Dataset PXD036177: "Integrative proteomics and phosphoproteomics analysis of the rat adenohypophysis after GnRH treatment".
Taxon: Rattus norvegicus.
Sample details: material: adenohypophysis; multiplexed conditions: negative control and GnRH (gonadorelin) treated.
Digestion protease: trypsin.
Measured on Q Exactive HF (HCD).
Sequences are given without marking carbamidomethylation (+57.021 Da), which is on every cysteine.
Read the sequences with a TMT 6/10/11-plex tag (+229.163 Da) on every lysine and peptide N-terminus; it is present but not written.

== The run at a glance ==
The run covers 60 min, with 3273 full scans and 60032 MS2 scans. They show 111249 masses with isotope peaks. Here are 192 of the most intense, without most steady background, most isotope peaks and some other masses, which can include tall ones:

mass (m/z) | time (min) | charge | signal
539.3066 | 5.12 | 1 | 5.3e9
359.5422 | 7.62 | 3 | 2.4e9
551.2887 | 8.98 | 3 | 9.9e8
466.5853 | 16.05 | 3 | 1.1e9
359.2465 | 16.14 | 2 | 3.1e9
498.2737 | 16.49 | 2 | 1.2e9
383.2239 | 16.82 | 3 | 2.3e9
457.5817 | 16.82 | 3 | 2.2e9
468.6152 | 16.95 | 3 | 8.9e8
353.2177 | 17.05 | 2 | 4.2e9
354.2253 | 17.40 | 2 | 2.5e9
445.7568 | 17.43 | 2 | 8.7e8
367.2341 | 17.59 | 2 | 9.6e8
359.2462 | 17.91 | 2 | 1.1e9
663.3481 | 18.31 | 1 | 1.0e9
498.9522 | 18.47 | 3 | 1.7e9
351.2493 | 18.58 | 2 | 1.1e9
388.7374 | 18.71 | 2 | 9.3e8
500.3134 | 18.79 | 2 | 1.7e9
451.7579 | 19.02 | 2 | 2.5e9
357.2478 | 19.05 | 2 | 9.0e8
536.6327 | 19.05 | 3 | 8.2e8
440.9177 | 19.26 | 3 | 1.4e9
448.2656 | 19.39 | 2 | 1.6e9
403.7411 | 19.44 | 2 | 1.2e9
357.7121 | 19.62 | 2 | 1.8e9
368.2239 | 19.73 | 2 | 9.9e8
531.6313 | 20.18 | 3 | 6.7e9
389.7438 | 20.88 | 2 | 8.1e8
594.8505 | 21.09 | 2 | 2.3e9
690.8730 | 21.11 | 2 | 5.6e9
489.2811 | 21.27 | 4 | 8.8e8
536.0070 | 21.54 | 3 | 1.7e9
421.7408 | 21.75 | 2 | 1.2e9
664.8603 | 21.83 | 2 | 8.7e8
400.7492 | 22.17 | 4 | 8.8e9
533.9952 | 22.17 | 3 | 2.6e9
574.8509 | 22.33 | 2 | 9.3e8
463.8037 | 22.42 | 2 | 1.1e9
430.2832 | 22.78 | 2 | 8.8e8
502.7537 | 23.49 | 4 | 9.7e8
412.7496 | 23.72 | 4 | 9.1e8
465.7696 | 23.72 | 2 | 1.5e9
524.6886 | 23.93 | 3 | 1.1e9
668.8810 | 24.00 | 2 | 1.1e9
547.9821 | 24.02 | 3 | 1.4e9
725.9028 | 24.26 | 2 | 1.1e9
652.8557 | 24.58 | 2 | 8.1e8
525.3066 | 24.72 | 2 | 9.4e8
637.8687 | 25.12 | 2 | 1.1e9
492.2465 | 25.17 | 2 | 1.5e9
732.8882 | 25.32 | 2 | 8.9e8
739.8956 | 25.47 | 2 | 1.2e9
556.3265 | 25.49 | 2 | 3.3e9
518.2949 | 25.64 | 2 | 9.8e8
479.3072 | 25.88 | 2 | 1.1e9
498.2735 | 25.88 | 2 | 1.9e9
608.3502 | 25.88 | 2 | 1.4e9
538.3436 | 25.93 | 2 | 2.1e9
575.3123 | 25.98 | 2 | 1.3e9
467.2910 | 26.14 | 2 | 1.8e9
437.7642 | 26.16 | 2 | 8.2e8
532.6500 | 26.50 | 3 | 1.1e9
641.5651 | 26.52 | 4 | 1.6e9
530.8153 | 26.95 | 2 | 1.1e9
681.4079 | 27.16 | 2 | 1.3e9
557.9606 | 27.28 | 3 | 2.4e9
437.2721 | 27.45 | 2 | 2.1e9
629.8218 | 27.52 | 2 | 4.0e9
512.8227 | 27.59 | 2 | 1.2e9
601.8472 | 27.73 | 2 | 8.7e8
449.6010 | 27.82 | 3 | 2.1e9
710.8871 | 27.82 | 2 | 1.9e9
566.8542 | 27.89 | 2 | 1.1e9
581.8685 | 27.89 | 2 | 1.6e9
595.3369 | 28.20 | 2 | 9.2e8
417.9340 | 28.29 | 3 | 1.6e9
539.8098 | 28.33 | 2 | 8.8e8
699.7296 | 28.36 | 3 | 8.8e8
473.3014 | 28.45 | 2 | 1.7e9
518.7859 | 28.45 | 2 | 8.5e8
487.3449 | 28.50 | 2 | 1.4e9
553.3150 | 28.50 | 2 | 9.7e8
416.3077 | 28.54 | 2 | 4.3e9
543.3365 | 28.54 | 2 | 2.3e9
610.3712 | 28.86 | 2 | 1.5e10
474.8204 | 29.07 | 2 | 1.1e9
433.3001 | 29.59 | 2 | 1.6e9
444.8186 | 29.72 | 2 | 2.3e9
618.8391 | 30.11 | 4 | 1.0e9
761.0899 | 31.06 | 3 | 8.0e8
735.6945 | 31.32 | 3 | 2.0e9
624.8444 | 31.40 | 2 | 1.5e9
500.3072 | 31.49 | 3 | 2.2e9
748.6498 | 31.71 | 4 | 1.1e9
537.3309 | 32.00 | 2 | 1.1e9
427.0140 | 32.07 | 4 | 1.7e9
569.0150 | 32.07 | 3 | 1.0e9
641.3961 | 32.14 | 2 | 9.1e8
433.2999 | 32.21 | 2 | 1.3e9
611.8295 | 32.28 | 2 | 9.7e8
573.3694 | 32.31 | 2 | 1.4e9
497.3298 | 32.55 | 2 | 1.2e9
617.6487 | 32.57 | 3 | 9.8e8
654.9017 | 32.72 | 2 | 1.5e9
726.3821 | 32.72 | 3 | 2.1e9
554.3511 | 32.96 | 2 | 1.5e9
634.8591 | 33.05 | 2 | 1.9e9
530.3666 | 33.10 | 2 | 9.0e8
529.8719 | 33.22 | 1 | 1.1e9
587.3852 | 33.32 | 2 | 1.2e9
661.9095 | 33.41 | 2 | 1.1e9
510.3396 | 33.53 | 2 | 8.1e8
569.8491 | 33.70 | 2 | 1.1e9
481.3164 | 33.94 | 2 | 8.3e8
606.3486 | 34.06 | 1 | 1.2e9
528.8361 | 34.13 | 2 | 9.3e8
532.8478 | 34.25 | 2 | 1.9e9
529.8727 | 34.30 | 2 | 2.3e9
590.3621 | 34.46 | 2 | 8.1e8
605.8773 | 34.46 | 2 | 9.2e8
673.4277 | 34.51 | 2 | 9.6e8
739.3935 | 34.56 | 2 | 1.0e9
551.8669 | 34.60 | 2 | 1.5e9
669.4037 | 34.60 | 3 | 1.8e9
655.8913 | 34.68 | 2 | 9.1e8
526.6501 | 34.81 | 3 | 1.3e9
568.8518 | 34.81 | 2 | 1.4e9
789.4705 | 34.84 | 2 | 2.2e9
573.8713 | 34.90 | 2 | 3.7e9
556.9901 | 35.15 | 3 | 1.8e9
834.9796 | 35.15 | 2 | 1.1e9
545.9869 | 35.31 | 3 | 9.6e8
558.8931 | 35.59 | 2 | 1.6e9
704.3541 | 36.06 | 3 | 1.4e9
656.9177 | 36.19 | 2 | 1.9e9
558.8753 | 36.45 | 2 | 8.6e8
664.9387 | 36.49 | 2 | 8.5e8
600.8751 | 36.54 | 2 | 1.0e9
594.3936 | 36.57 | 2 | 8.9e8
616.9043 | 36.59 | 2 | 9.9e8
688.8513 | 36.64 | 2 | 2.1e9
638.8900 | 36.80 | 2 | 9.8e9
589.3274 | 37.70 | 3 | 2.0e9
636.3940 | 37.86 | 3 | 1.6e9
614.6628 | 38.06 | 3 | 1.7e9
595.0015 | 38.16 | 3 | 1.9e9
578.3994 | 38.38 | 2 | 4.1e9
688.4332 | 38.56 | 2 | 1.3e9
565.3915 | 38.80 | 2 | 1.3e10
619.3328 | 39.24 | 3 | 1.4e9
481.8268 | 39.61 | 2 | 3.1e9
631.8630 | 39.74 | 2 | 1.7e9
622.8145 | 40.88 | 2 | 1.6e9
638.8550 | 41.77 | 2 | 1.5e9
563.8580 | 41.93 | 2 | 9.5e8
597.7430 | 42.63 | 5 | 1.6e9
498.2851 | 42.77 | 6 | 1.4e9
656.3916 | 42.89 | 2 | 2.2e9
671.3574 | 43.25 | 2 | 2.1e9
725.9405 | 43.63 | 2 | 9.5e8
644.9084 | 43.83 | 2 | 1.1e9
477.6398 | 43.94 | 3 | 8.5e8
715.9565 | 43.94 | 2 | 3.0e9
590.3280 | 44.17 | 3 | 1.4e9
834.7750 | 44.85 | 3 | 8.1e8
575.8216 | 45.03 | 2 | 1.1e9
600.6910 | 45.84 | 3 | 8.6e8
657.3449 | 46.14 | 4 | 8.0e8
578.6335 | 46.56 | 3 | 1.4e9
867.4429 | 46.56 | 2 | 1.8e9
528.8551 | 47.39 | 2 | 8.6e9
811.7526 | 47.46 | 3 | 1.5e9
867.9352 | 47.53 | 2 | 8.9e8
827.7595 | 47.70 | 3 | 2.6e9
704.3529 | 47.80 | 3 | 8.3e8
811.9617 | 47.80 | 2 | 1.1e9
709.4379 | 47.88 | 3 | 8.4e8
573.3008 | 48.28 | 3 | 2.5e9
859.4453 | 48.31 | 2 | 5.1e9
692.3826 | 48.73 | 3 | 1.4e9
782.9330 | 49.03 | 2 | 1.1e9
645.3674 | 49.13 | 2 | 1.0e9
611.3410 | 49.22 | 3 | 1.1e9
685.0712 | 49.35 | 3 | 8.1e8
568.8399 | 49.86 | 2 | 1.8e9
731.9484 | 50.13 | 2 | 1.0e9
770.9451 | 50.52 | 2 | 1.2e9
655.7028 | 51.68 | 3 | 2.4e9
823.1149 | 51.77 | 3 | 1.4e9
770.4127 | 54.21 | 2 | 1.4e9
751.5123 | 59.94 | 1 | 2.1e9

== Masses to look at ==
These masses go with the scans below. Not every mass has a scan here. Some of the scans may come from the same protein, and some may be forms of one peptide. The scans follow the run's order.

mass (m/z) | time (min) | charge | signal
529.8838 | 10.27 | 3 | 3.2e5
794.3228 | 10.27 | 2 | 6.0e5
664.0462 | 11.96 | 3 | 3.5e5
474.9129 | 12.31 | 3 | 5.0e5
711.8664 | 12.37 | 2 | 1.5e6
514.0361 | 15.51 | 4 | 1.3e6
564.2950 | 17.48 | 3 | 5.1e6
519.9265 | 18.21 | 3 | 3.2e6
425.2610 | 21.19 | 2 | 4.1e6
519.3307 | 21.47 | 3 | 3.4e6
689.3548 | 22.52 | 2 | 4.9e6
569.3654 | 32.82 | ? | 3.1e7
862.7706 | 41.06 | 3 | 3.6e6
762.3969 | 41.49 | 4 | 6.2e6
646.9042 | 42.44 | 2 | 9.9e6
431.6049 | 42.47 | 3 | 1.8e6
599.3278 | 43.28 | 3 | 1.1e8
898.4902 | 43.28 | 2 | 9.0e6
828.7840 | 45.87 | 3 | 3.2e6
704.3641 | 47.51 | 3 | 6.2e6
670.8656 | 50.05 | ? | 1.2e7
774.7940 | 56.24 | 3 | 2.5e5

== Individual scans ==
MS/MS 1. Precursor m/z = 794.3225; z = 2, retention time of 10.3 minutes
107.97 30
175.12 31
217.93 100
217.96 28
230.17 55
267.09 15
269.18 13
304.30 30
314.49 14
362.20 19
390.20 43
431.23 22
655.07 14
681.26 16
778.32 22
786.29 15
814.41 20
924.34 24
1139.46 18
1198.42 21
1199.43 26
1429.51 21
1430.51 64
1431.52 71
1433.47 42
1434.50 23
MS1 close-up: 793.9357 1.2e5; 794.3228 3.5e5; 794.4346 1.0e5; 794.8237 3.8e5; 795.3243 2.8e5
Candidate: CCMENSQGCGR (confidence 99%)
Peak assignments:
175.12: y1
230.17: intact tag
362.20: a1
390.20: b1
681.26: b3
778.32: y7
924.34: b5
1139.46: b7
1198.42: y10
1199.43: y10 iso1

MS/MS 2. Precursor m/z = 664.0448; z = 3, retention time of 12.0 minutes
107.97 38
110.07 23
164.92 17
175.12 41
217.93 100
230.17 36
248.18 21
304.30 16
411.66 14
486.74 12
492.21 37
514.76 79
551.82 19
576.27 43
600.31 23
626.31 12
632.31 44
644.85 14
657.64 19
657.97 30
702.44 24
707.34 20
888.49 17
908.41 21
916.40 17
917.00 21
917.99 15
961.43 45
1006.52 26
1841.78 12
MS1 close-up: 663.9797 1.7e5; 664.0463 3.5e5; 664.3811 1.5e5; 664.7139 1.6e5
Candidate: KDREDGEPQTK (confidence 65%); or TGSTRAASTARHLYLR (confidence 10%)
The evidence is split between these peptides.
Peak assignments for the first candidate:
230.17: intact tag
551.82: b5 2+
644.85: b7 2+
702.44: b2
888.49: y6

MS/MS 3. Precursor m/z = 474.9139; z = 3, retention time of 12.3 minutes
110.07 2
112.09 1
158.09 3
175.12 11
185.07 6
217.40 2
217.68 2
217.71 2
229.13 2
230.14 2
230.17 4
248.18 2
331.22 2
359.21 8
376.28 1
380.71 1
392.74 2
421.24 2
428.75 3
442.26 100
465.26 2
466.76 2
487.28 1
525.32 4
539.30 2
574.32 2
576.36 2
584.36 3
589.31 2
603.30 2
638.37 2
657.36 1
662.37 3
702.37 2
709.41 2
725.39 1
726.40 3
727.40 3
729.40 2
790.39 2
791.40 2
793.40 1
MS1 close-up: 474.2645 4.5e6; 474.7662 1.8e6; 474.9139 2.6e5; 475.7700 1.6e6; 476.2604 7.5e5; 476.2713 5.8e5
Candidate: EQSQM(ox)SVNVR (confidence 90%)
Peak assignments:
112.09: Imm-R-NH3
158.09: y1-NH3
175.12: y1
230.17: intact tag
331.22: a1
359.21: b1
487.28: b2
574.32: y5
702.37: b4

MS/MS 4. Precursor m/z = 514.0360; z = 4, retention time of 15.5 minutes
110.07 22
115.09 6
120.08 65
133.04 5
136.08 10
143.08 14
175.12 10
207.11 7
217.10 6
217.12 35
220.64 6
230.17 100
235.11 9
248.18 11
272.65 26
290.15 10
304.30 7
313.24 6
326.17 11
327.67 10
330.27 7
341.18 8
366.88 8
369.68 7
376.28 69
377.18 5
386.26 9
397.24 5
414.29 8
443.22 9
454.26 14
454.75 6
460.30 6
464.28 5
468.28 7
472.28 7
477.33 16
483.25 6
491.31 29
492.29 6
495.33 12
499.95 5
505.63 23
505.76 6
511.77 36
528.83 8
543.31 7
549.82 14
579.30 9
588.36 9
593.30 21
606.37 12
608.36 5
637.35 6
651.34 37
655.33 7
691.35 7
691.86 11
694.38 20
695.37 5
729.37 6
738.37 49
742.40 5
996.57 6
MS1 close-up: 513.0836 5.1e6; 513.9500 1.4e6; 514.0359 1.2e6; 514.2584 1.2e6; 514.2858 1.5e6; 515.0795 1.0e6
Candidate: THTGDKPYGCTK selected as M+1 (confidence 98%)
Peak assignments:
110.07: Imm-H
133.04: Imm-C(cam)
136.08: Imm-Y
230.17: intact tag
366.88: b6 3+
376.28: y1
460.30: y2-NH3
468.28: b2
477.33: y2
549.82: b6 2+
637.35: y3
694.38: y4
742.40: y9 2+

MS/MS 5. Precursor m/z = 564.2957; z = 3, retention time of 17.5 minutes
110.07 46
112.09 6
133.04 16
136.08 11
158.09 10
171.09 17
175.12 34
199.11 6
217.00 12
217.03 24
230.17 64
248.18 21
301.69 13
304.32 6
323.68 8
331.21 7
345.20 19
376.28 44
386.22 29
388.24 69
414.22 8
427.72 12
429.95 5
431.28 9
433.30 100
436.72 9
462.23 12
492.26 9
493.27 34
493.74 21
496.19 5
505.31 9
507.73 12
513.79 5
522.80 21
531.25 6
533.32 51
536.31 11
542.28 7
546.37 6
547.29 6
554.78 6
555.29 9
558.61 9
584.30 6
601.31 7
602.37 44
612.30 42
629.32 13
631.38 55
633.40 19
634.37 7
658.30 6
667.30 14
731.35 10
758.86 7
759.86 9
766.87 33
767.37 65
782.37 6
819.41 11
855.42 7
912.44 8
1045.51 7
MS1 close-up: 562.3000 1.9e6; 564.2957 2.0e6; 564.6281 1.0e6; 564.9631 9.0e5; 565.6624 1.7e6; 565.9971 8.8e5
Candidate: MERPEGCPEK (confidence 99%)
Peak assignments:
112.09: Imm-R-NH3
133.04: Imm-C(cam)
230.17: intact tag
301.69: y3 2+
323.68: b3 2+
376.28: y1
427.72: b5-H2O 2+
436.72: b5 2+
505.31: y2
558.61: precursor-NH3 3+
601.31: y8 2+
602.37: y3
629.32: b3-NH3
658.30: b9 2+
819.41: y5
855.42: b5-NH3
912.44: b6-NH3
1045.51: y7

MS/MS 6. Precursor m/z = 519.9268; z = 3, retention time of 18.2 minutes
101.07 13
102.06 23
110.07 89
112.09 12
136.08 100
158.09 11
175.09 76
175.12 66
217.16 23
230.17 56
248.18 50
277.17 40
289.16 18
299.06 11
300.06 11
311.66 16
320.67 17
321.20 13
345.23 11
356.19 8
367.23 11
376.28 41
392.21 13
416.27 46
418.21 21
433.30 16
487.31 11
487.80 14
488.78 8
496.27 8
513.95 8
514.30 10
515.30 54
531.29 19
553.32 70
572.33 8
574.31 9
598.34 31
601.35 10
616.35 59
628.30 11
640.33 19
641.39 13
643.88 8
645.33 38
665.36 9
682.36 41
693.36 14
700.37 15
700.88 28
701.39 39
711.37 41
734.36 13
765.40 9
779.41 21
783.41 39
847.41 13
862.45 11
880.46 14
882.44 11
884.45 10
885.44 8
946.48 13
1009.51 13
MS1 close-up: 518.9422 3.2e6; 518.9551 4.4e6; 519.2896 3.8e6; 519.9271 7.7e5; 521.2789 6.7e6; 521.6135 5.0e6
Candidate: no reliable match

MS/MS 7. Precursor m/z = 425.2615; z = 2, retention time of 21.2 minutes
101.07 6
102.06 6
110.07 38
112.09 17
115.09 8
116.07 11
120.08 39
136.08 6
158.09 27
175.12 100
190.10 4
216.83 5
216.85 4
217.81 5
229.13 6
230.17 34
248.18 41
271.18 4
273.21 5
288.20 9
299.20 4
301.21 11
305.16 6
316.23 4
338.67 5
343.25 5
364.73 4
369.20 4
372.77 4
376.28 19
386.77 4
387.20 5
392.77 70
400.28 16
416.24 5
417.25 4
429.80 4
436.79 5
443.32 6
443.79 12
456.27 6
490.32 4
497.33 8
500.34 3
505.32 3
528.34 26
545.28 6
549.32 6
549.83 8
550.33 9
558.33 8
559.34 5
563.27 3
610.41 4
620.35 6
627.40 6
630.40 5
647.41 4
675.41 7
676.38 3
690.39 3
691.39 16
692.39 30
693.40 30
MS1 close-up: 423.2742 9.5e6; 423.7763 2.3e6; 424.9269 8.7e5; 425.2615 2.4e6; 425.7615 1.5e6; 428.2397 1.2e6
Candidate: unassigned

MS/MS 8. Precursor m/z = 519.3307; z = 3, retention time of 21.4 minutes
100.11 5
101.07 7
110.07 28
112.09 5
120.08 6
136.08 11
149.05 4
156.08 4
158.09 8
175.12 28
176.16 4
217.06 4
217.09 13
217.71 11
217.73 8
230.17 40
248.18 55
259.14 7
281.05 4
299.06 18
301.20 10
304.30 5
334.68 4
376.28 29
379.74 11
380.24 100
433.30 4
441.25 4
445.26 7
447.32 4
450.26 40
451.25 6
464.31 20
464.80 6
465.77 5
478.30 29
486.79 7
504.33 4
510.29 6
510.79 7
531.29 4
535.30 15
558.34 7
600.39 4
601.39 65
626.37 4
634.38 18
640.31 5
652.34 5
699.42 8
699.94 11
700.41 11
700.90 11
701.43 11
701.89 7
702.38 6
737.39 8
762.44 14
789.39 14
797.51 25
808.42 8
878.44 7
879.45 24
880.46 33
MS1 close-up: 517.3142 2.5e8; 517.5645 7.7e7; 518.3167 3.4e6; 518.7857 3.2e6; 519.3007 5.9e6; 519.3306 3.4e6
Candidate: GKDPVPGAK (confidence 98%)
Peak assignments:
230.17: intact tag
376.28: y1
380.24: b3 2+
447.32: y2
478.30: b5 2+
504.33: y3
601.39: y4
797.51: y6

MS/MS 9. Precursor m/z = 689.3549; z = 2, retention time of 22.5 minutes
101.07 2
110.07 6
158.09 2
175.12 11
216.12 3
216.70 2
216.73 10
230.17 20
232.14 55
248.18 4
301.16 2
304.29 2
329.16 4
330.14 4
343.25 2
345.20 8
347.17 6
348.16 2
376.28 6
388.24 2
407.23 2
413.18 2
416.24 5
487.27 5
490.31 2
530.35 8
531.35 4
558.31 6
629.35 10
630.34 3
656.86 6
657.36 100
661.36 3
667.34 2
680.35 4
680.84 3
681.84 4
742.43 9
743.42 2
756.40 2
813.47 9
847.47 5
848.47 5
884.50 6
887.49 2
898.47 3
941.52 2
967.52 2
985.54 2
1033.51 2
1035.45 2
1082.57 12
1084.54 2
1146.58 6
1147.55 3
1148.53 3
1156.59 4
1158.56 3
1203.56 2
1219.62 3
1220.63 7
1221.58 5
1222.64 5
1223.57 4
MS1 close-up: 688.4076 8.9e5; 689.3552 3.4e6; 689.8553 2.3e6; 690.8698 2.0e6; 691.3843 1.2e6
Candidate: DAAAALAAM(ox)N(deam)GR (confidence 99%)
Peak assignments:
158.09: y1-NH3
175.12: y1
230.17: intact tag
232.14: y2
329.16: y3-H2O
330.14: y3-NH3
345.20: b1
347.17: y3
388.24: a2
416.24: b2
487.27: b3
558.31: b4
629.35: b5
657.36: precursor-CH4SO 2+
680.35: precursor-H2O 2+
680.84: precursor-NH3 2+
742.43: b6
813.47: b7
884.50: b8
1033.51: y11
1082.57: b10-CH4SO
1146.58: b10

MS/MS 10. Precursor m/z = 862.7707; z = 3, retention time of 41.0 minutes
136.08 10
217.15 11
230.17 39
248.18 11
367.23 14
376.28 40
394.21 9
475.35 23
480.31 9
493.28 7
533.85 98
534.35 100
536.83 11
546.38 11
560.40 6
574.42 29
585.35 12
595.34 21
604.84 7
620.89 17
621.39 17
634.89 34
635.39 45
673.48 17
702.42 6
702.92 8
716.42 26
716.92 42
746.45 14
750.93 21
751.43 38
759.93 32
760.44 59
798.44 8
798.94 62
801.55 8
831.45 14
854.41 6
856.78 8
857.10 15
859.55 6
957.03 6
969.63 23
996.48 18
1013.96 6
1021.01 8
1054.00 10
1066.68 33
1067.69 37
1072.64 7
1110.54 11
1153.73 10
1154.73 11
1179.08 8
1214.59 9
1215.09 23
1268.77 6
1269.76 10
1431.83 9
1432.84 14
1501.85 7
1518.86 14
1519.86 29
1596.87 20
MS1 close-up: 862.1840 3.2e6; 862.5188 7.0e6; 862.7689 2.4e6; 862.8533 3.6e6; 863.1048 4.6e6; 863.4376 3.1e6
Candidate: HIDCASVYGNETEIGEALK + a sodium ion in place of a proton (+21.982 Da) (site open) (confidence 40%)
Peak assignments:
136.08: Imm-Y
230.17: intact tag
367.23: b1
376.28: y1
480.31: b2
560.40: y3
595.34: b3
746.45: y5
856.78: precursor-H2O 3+
857.10: precursor-NH3 3+
859.55: y6
996.48: y16 2+
1013.96: b16 2+
1054.00: y17 2+
1110.54: y18 2+
1214.59: b9-H2O

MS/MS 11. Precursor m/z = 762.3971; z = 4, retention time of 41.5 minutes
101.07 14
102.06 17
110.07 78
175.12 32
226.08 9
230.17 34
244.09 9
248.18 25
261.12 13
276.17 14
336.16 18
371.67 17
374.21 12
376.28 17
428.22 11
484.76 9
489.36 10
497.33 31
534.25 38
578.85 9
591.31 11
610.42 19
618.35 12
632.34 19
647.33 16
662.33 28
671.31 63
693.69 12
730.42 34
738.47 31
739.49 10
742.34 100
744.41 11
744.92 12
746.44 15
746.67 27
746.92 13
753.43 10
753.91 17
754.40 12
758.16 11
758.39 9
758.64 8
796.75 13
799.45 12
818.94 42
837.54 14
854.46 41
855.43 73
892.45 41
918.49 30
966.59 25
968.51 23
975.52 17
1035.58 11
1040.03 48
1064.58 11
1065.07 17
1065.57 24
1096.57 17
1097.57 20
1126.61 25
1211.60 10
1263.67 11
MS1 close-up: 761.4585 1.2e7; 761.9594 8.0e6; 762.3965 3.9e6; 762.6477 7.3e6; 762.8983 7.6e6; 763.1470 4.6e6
Candidate: PAVLQVECHPYLAQNELIAHCQAR (confidence 99%)
Peak assignments:
101.07: Imm-Q
102.06: Imm-E
110.07: Imm-H
175.12: y1
226.08: int(NE-H2O)
230.17: intact tag
244.09: int(NE)
261.12: int(PY)
336.16: y5 2+
371.67: y6 2+
374.21: y3
428.22: y7 2+
484.76: y8 2+
497.33: b3
534.25: y4
610.42: b4
632.34: b9 2+
671.31: y5
738.47: b5
742.34: y6
818.94: b12 2+
837.54: b6
854.46: b13 2+
855.43: y7
892.45: y15 2+
918.49: b14 2+
966.59: b7
968.51: y8
975.52: b15 2+
1040.03: b16 2+
1096.57: b17 2+
1097.57: y9
1126.61: b8
1211.60: y10
1263.67: b9

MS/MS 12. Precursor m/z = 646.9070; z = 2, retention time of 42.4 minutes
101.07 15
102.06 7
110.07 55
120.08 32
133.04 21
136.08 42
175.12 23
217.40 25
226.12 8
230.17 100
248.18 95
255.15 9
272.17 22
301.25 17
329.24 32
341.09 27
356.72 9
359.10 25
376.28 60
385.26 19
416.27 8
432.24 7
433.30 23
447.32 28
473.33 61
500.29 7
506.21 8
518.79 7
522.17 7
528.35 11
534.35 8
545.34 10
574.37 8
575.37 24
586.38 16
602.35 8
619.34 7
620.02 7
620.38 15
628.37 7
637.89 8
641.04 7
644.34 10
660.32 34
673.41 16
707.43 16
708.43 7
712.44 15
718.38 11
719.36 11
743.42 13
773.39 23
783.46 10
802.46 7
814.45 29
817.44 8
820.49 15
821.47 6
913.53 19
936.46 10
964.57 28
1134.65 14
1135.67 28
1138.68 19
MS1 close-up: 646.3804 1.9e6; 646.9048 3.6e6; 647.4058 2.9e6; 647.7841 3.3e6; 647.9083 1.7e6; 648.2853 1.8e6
Candidate: VSGISFPK (confidence 99%)
Peak assignments:
120.08: Imm-F
230.17: intact tag
301.25: a1
329.24: b1
376.28: y1
416.27: b2
473.33: y2
586.38: b4
637.89: precursor-H2O 2+
673.41: b5
707.43: y4
802.46: b6-H2O
820.49: b6
964.57: y7
Likely co-fragmented peptide: VDEAVAVLQAHQAK/3 at m/z 646.38, with y2 447.32, y3 575.37, b4 644.34, y4 712.44, b5 743.42, b6 814.45, b7 913.53

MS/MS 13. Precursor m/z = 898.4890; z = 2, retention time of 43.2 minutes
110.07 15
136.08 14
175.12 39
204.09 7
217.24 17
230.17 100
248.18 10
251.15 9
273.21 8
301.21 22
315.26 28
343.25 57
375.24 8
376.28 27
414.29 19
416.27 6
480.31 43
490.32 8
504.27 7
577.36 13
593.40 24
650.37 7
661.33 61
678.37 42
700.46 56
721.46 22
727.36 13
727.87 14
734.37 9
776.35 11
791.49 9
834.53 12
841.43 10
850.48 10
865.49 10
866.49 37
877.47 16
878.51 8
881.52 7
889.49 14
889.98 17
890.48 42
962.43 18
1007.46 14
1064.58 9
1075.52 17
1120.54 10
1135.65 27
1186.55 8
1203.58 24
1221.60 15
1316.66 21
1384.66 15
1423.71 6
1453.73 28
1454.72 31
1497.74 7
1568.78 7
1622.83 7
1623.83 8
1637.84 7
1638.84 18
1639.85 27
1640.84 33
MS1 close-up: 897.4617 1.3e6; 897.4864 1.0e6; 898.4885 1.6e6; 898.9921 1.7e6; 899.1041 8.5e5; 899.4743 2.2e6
Candidate: IHLQLWDTAGQER (confidence 99%)
Peak assignments:
110.07: Imm-H
175.12: y1
230.17: intact tag
315.26: a1
343.25: b1
480.31: b2
593.40: b3
661.33: y6
721.46: b4
727.36: y12 2+
727.87: y12 2+ iso1
776.35: y7
834.53: b5
889.49: precursor-H2O 2+
889.98: precursor-NH3 2+
962.43: y8
1075.52: y9
1135.65: b7
1186.55: y10-NH3
1203.58: y10
1316.66: y11
1453.73: y12
1454.72: y12 iso1

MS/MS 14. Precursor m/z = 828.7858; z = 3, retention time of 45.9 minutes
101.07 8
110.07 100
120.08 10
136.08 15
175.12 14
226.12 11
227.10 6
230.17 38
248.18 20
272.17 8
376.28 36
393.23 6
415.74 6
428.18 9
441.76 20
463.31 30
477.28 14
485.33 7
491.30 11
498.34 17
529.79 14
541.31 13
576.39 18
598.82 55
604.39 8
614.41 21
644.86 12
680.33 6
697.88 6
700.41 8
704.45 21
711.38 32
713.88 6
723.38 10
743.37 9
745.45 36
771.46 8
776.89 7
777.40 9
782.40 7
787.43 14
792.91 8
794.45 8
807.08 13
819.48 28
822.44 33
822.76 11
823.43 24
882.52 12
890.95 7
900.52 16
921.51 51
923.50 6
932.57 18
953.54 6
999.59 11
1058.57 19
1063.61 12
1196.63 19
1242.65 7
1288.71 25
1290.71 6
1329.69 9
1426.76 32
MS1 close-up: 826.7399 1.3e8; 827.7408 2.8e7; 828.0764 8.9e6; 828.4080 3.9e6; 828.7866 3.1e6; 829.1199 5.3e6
Candidate: SILAMHAQDPQMLDQLSK (confidence 99%)
Peak assignments:
101.07: Imm-Q
110.07: Imm-H
226.12: int(PQ)
230.17: intact tag
376.28: y1
441.76: b6 2+
463.31: y2
477.28: b7 2+
541.31: b8 2+
576.39: y3
598.82: b9 2+
614.41: b4
644.86: y9 2+
704.45: y4
711.38: b11 2+
745.45: b5
776.89: b12 2+
777.40: b12 2+ iso1
819.48: y5
882.52: b6
890.95: b14 2+
932.57: y6
1063.61: y7
1196.63: b9
1288.71: y9

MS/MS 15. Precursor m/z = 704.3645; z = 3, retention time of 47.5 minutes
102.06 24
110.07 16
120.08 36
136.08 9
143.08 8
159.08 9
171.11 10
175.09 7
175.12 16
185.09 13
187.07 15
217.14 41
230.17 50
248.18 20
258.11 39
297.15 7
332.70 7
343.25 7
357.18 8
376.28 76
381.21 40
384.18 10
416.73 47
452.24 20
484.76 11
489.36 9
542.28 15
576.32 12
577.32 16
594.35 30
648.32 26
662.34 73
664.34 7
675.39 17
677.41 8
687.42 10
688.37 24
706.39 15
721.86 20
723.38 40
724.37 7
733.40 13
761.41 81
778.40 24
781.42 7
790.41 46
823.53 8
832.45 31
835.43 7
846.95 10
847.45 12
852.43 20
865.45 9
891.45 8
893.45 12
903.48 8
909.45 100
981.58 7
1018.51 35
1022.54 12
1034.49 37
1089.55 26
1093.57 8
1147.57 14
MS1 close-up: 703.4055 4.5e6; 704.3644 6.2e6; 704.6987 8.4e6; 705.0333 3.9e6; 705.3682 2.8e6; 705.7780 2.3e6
Candidate: MATEVAADALGEEW(diox)K (confidence 90%)
Peak assignments:
102.06: Imm-E
143.08: int(AA)
159.08: int(AD-CO)
171.11: int(VA)
187.07: int(AD)
230.17: intact tag
258.11: int(AAD)
357.18: int(VAAD)
376.28: y1
577.32: y2-NH3
594.35: y2
662.34: b4
723.38: y3
761.41: b5
832.45: b6
852.43: y4
891.45: y5-H2O
903.48: b7
909.45: y5
1018.51: b8
1022.54: y6
1089.55: b9
1093.57: y7

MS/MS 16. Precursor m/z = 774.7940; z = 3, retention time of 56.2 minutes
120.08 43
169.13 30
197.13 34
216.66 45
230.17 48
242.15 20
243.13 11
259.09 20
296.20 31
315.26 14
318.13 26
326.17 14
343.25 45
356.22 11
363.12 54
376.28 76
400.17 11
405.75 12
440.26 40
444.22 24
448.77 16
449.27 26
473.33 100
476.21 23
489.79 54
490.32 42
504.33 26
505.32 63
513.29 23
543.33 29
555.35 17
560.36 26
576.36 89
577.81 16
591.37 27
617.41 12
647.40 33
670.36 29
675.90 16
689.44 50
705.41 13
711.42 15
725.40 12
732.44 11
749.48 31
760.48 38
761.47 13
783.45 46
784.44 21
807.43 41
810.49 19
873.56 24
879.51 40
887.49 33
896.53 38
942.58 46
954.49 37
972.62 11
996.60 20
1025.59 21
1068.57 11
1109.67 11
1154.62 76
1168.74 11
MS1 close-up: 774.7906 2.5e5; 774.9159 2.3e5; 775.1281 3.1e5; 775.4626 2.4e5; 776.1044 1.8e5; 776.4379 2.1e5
Candidate: DEPVLLEEPVVLALAEK (confidence 99%)
Peak assignments:
230.17: intact tag
296.20: int(PVV)
326.17: int(EPV)
356.22: int(LLE)
376.28: y1
505.32: y2
576.36: y3
670.36: b4
689.44: y4
705.41: y11-NH3 2+
760.48: y5
783.45: b5
873.56: y6
896.53: b6
972.62: y7
1154.62: b8

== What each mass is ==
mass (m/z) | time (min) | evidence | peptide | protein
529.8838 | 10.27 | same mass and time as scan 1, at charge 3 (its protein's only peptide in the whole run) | CCMENSQGCGR | Tspan9 (rests on one peptide)
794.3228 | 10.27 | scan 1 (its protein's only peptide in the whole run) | CCMENSQGCGR | Tspan9 (rests on one peptide)
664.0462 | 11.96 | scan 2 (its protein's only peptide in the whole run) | KDREDGEPQTK (uncertain) | Ccdc12, if the peptide is right (rests on one peptide)
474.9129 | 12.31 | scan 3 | EQSQM(ox)SVNVR | Tars2
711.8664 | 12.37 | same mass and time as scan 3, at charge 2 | EQSQM(ox)SVNVR | Tars2
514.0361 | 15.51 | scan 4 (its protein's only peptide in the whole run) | THTGDKPYGCTK selected as M+1 | Gzf1 (rests on one peptide)
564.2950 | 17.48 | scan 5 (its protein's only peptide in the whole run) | MERPEGCPEK | Tyrosine-protein kinase (Q2PYT3) (rests on one peptide)
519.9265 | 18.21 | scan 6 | no label | -
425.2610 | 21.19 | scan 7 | no label | -
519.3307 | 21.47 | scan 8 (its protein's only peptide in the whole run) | GKDPVPGAK | Wdr91 (rests on one peptide)
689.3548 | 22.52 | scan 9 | DAAAALAAM(ox)N(deam)GR | Tial1
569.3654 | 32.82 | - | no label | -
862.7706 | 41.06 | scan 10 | HIDCASVYGNETEIGEALK with a sodium ion in place of a proton (+21.982 Da) (unlocalised) (only a guess) | Akr1a1, if the peptide is right
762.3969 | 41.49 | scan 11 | PAVLQVECHPYLAQNELIAHCQAR | Akr1a1
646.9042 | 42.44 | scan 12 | VSGISFPK | Tars2
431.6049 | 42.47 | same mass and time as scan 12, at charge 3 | VSGISFPK | Tars2
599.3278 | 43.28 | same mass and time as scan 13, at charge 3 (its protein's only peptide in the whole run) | IHLQLWDTAGQER | Rab27a (rests on one peptide)
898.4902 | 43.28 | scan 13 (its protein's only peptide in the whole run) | IHLQLWDTAGQER | Rab27a (rests on one peptide)
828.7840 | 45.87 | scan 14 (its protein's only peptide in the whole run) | SILAMHAQDPQMLDQLSK | Ldb1 (rests on one peptide)
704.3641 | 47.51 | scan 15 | MATEVAADALGEEW(diox)K | Rps6
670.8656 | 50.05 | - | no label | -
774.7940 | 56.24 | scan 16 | DEPVLLEEPVVLALAEK | Akr1a1

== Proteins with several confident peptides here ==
- Scans 3 and 12: 2 peptides of Threonine--tRNA ligase, mitochondrial (Tars2, Q68FW7). These scans cover residues 281-288 and 680-689 of its 723 residues.
- Scans 11 and 16: 2 peptides of Aldo-keto reductase family 1 member A1 (Akr1a1, P51635). These scans cover residues 180-203 and 224-240 of its 325 residues. Scan 10 may belong here too.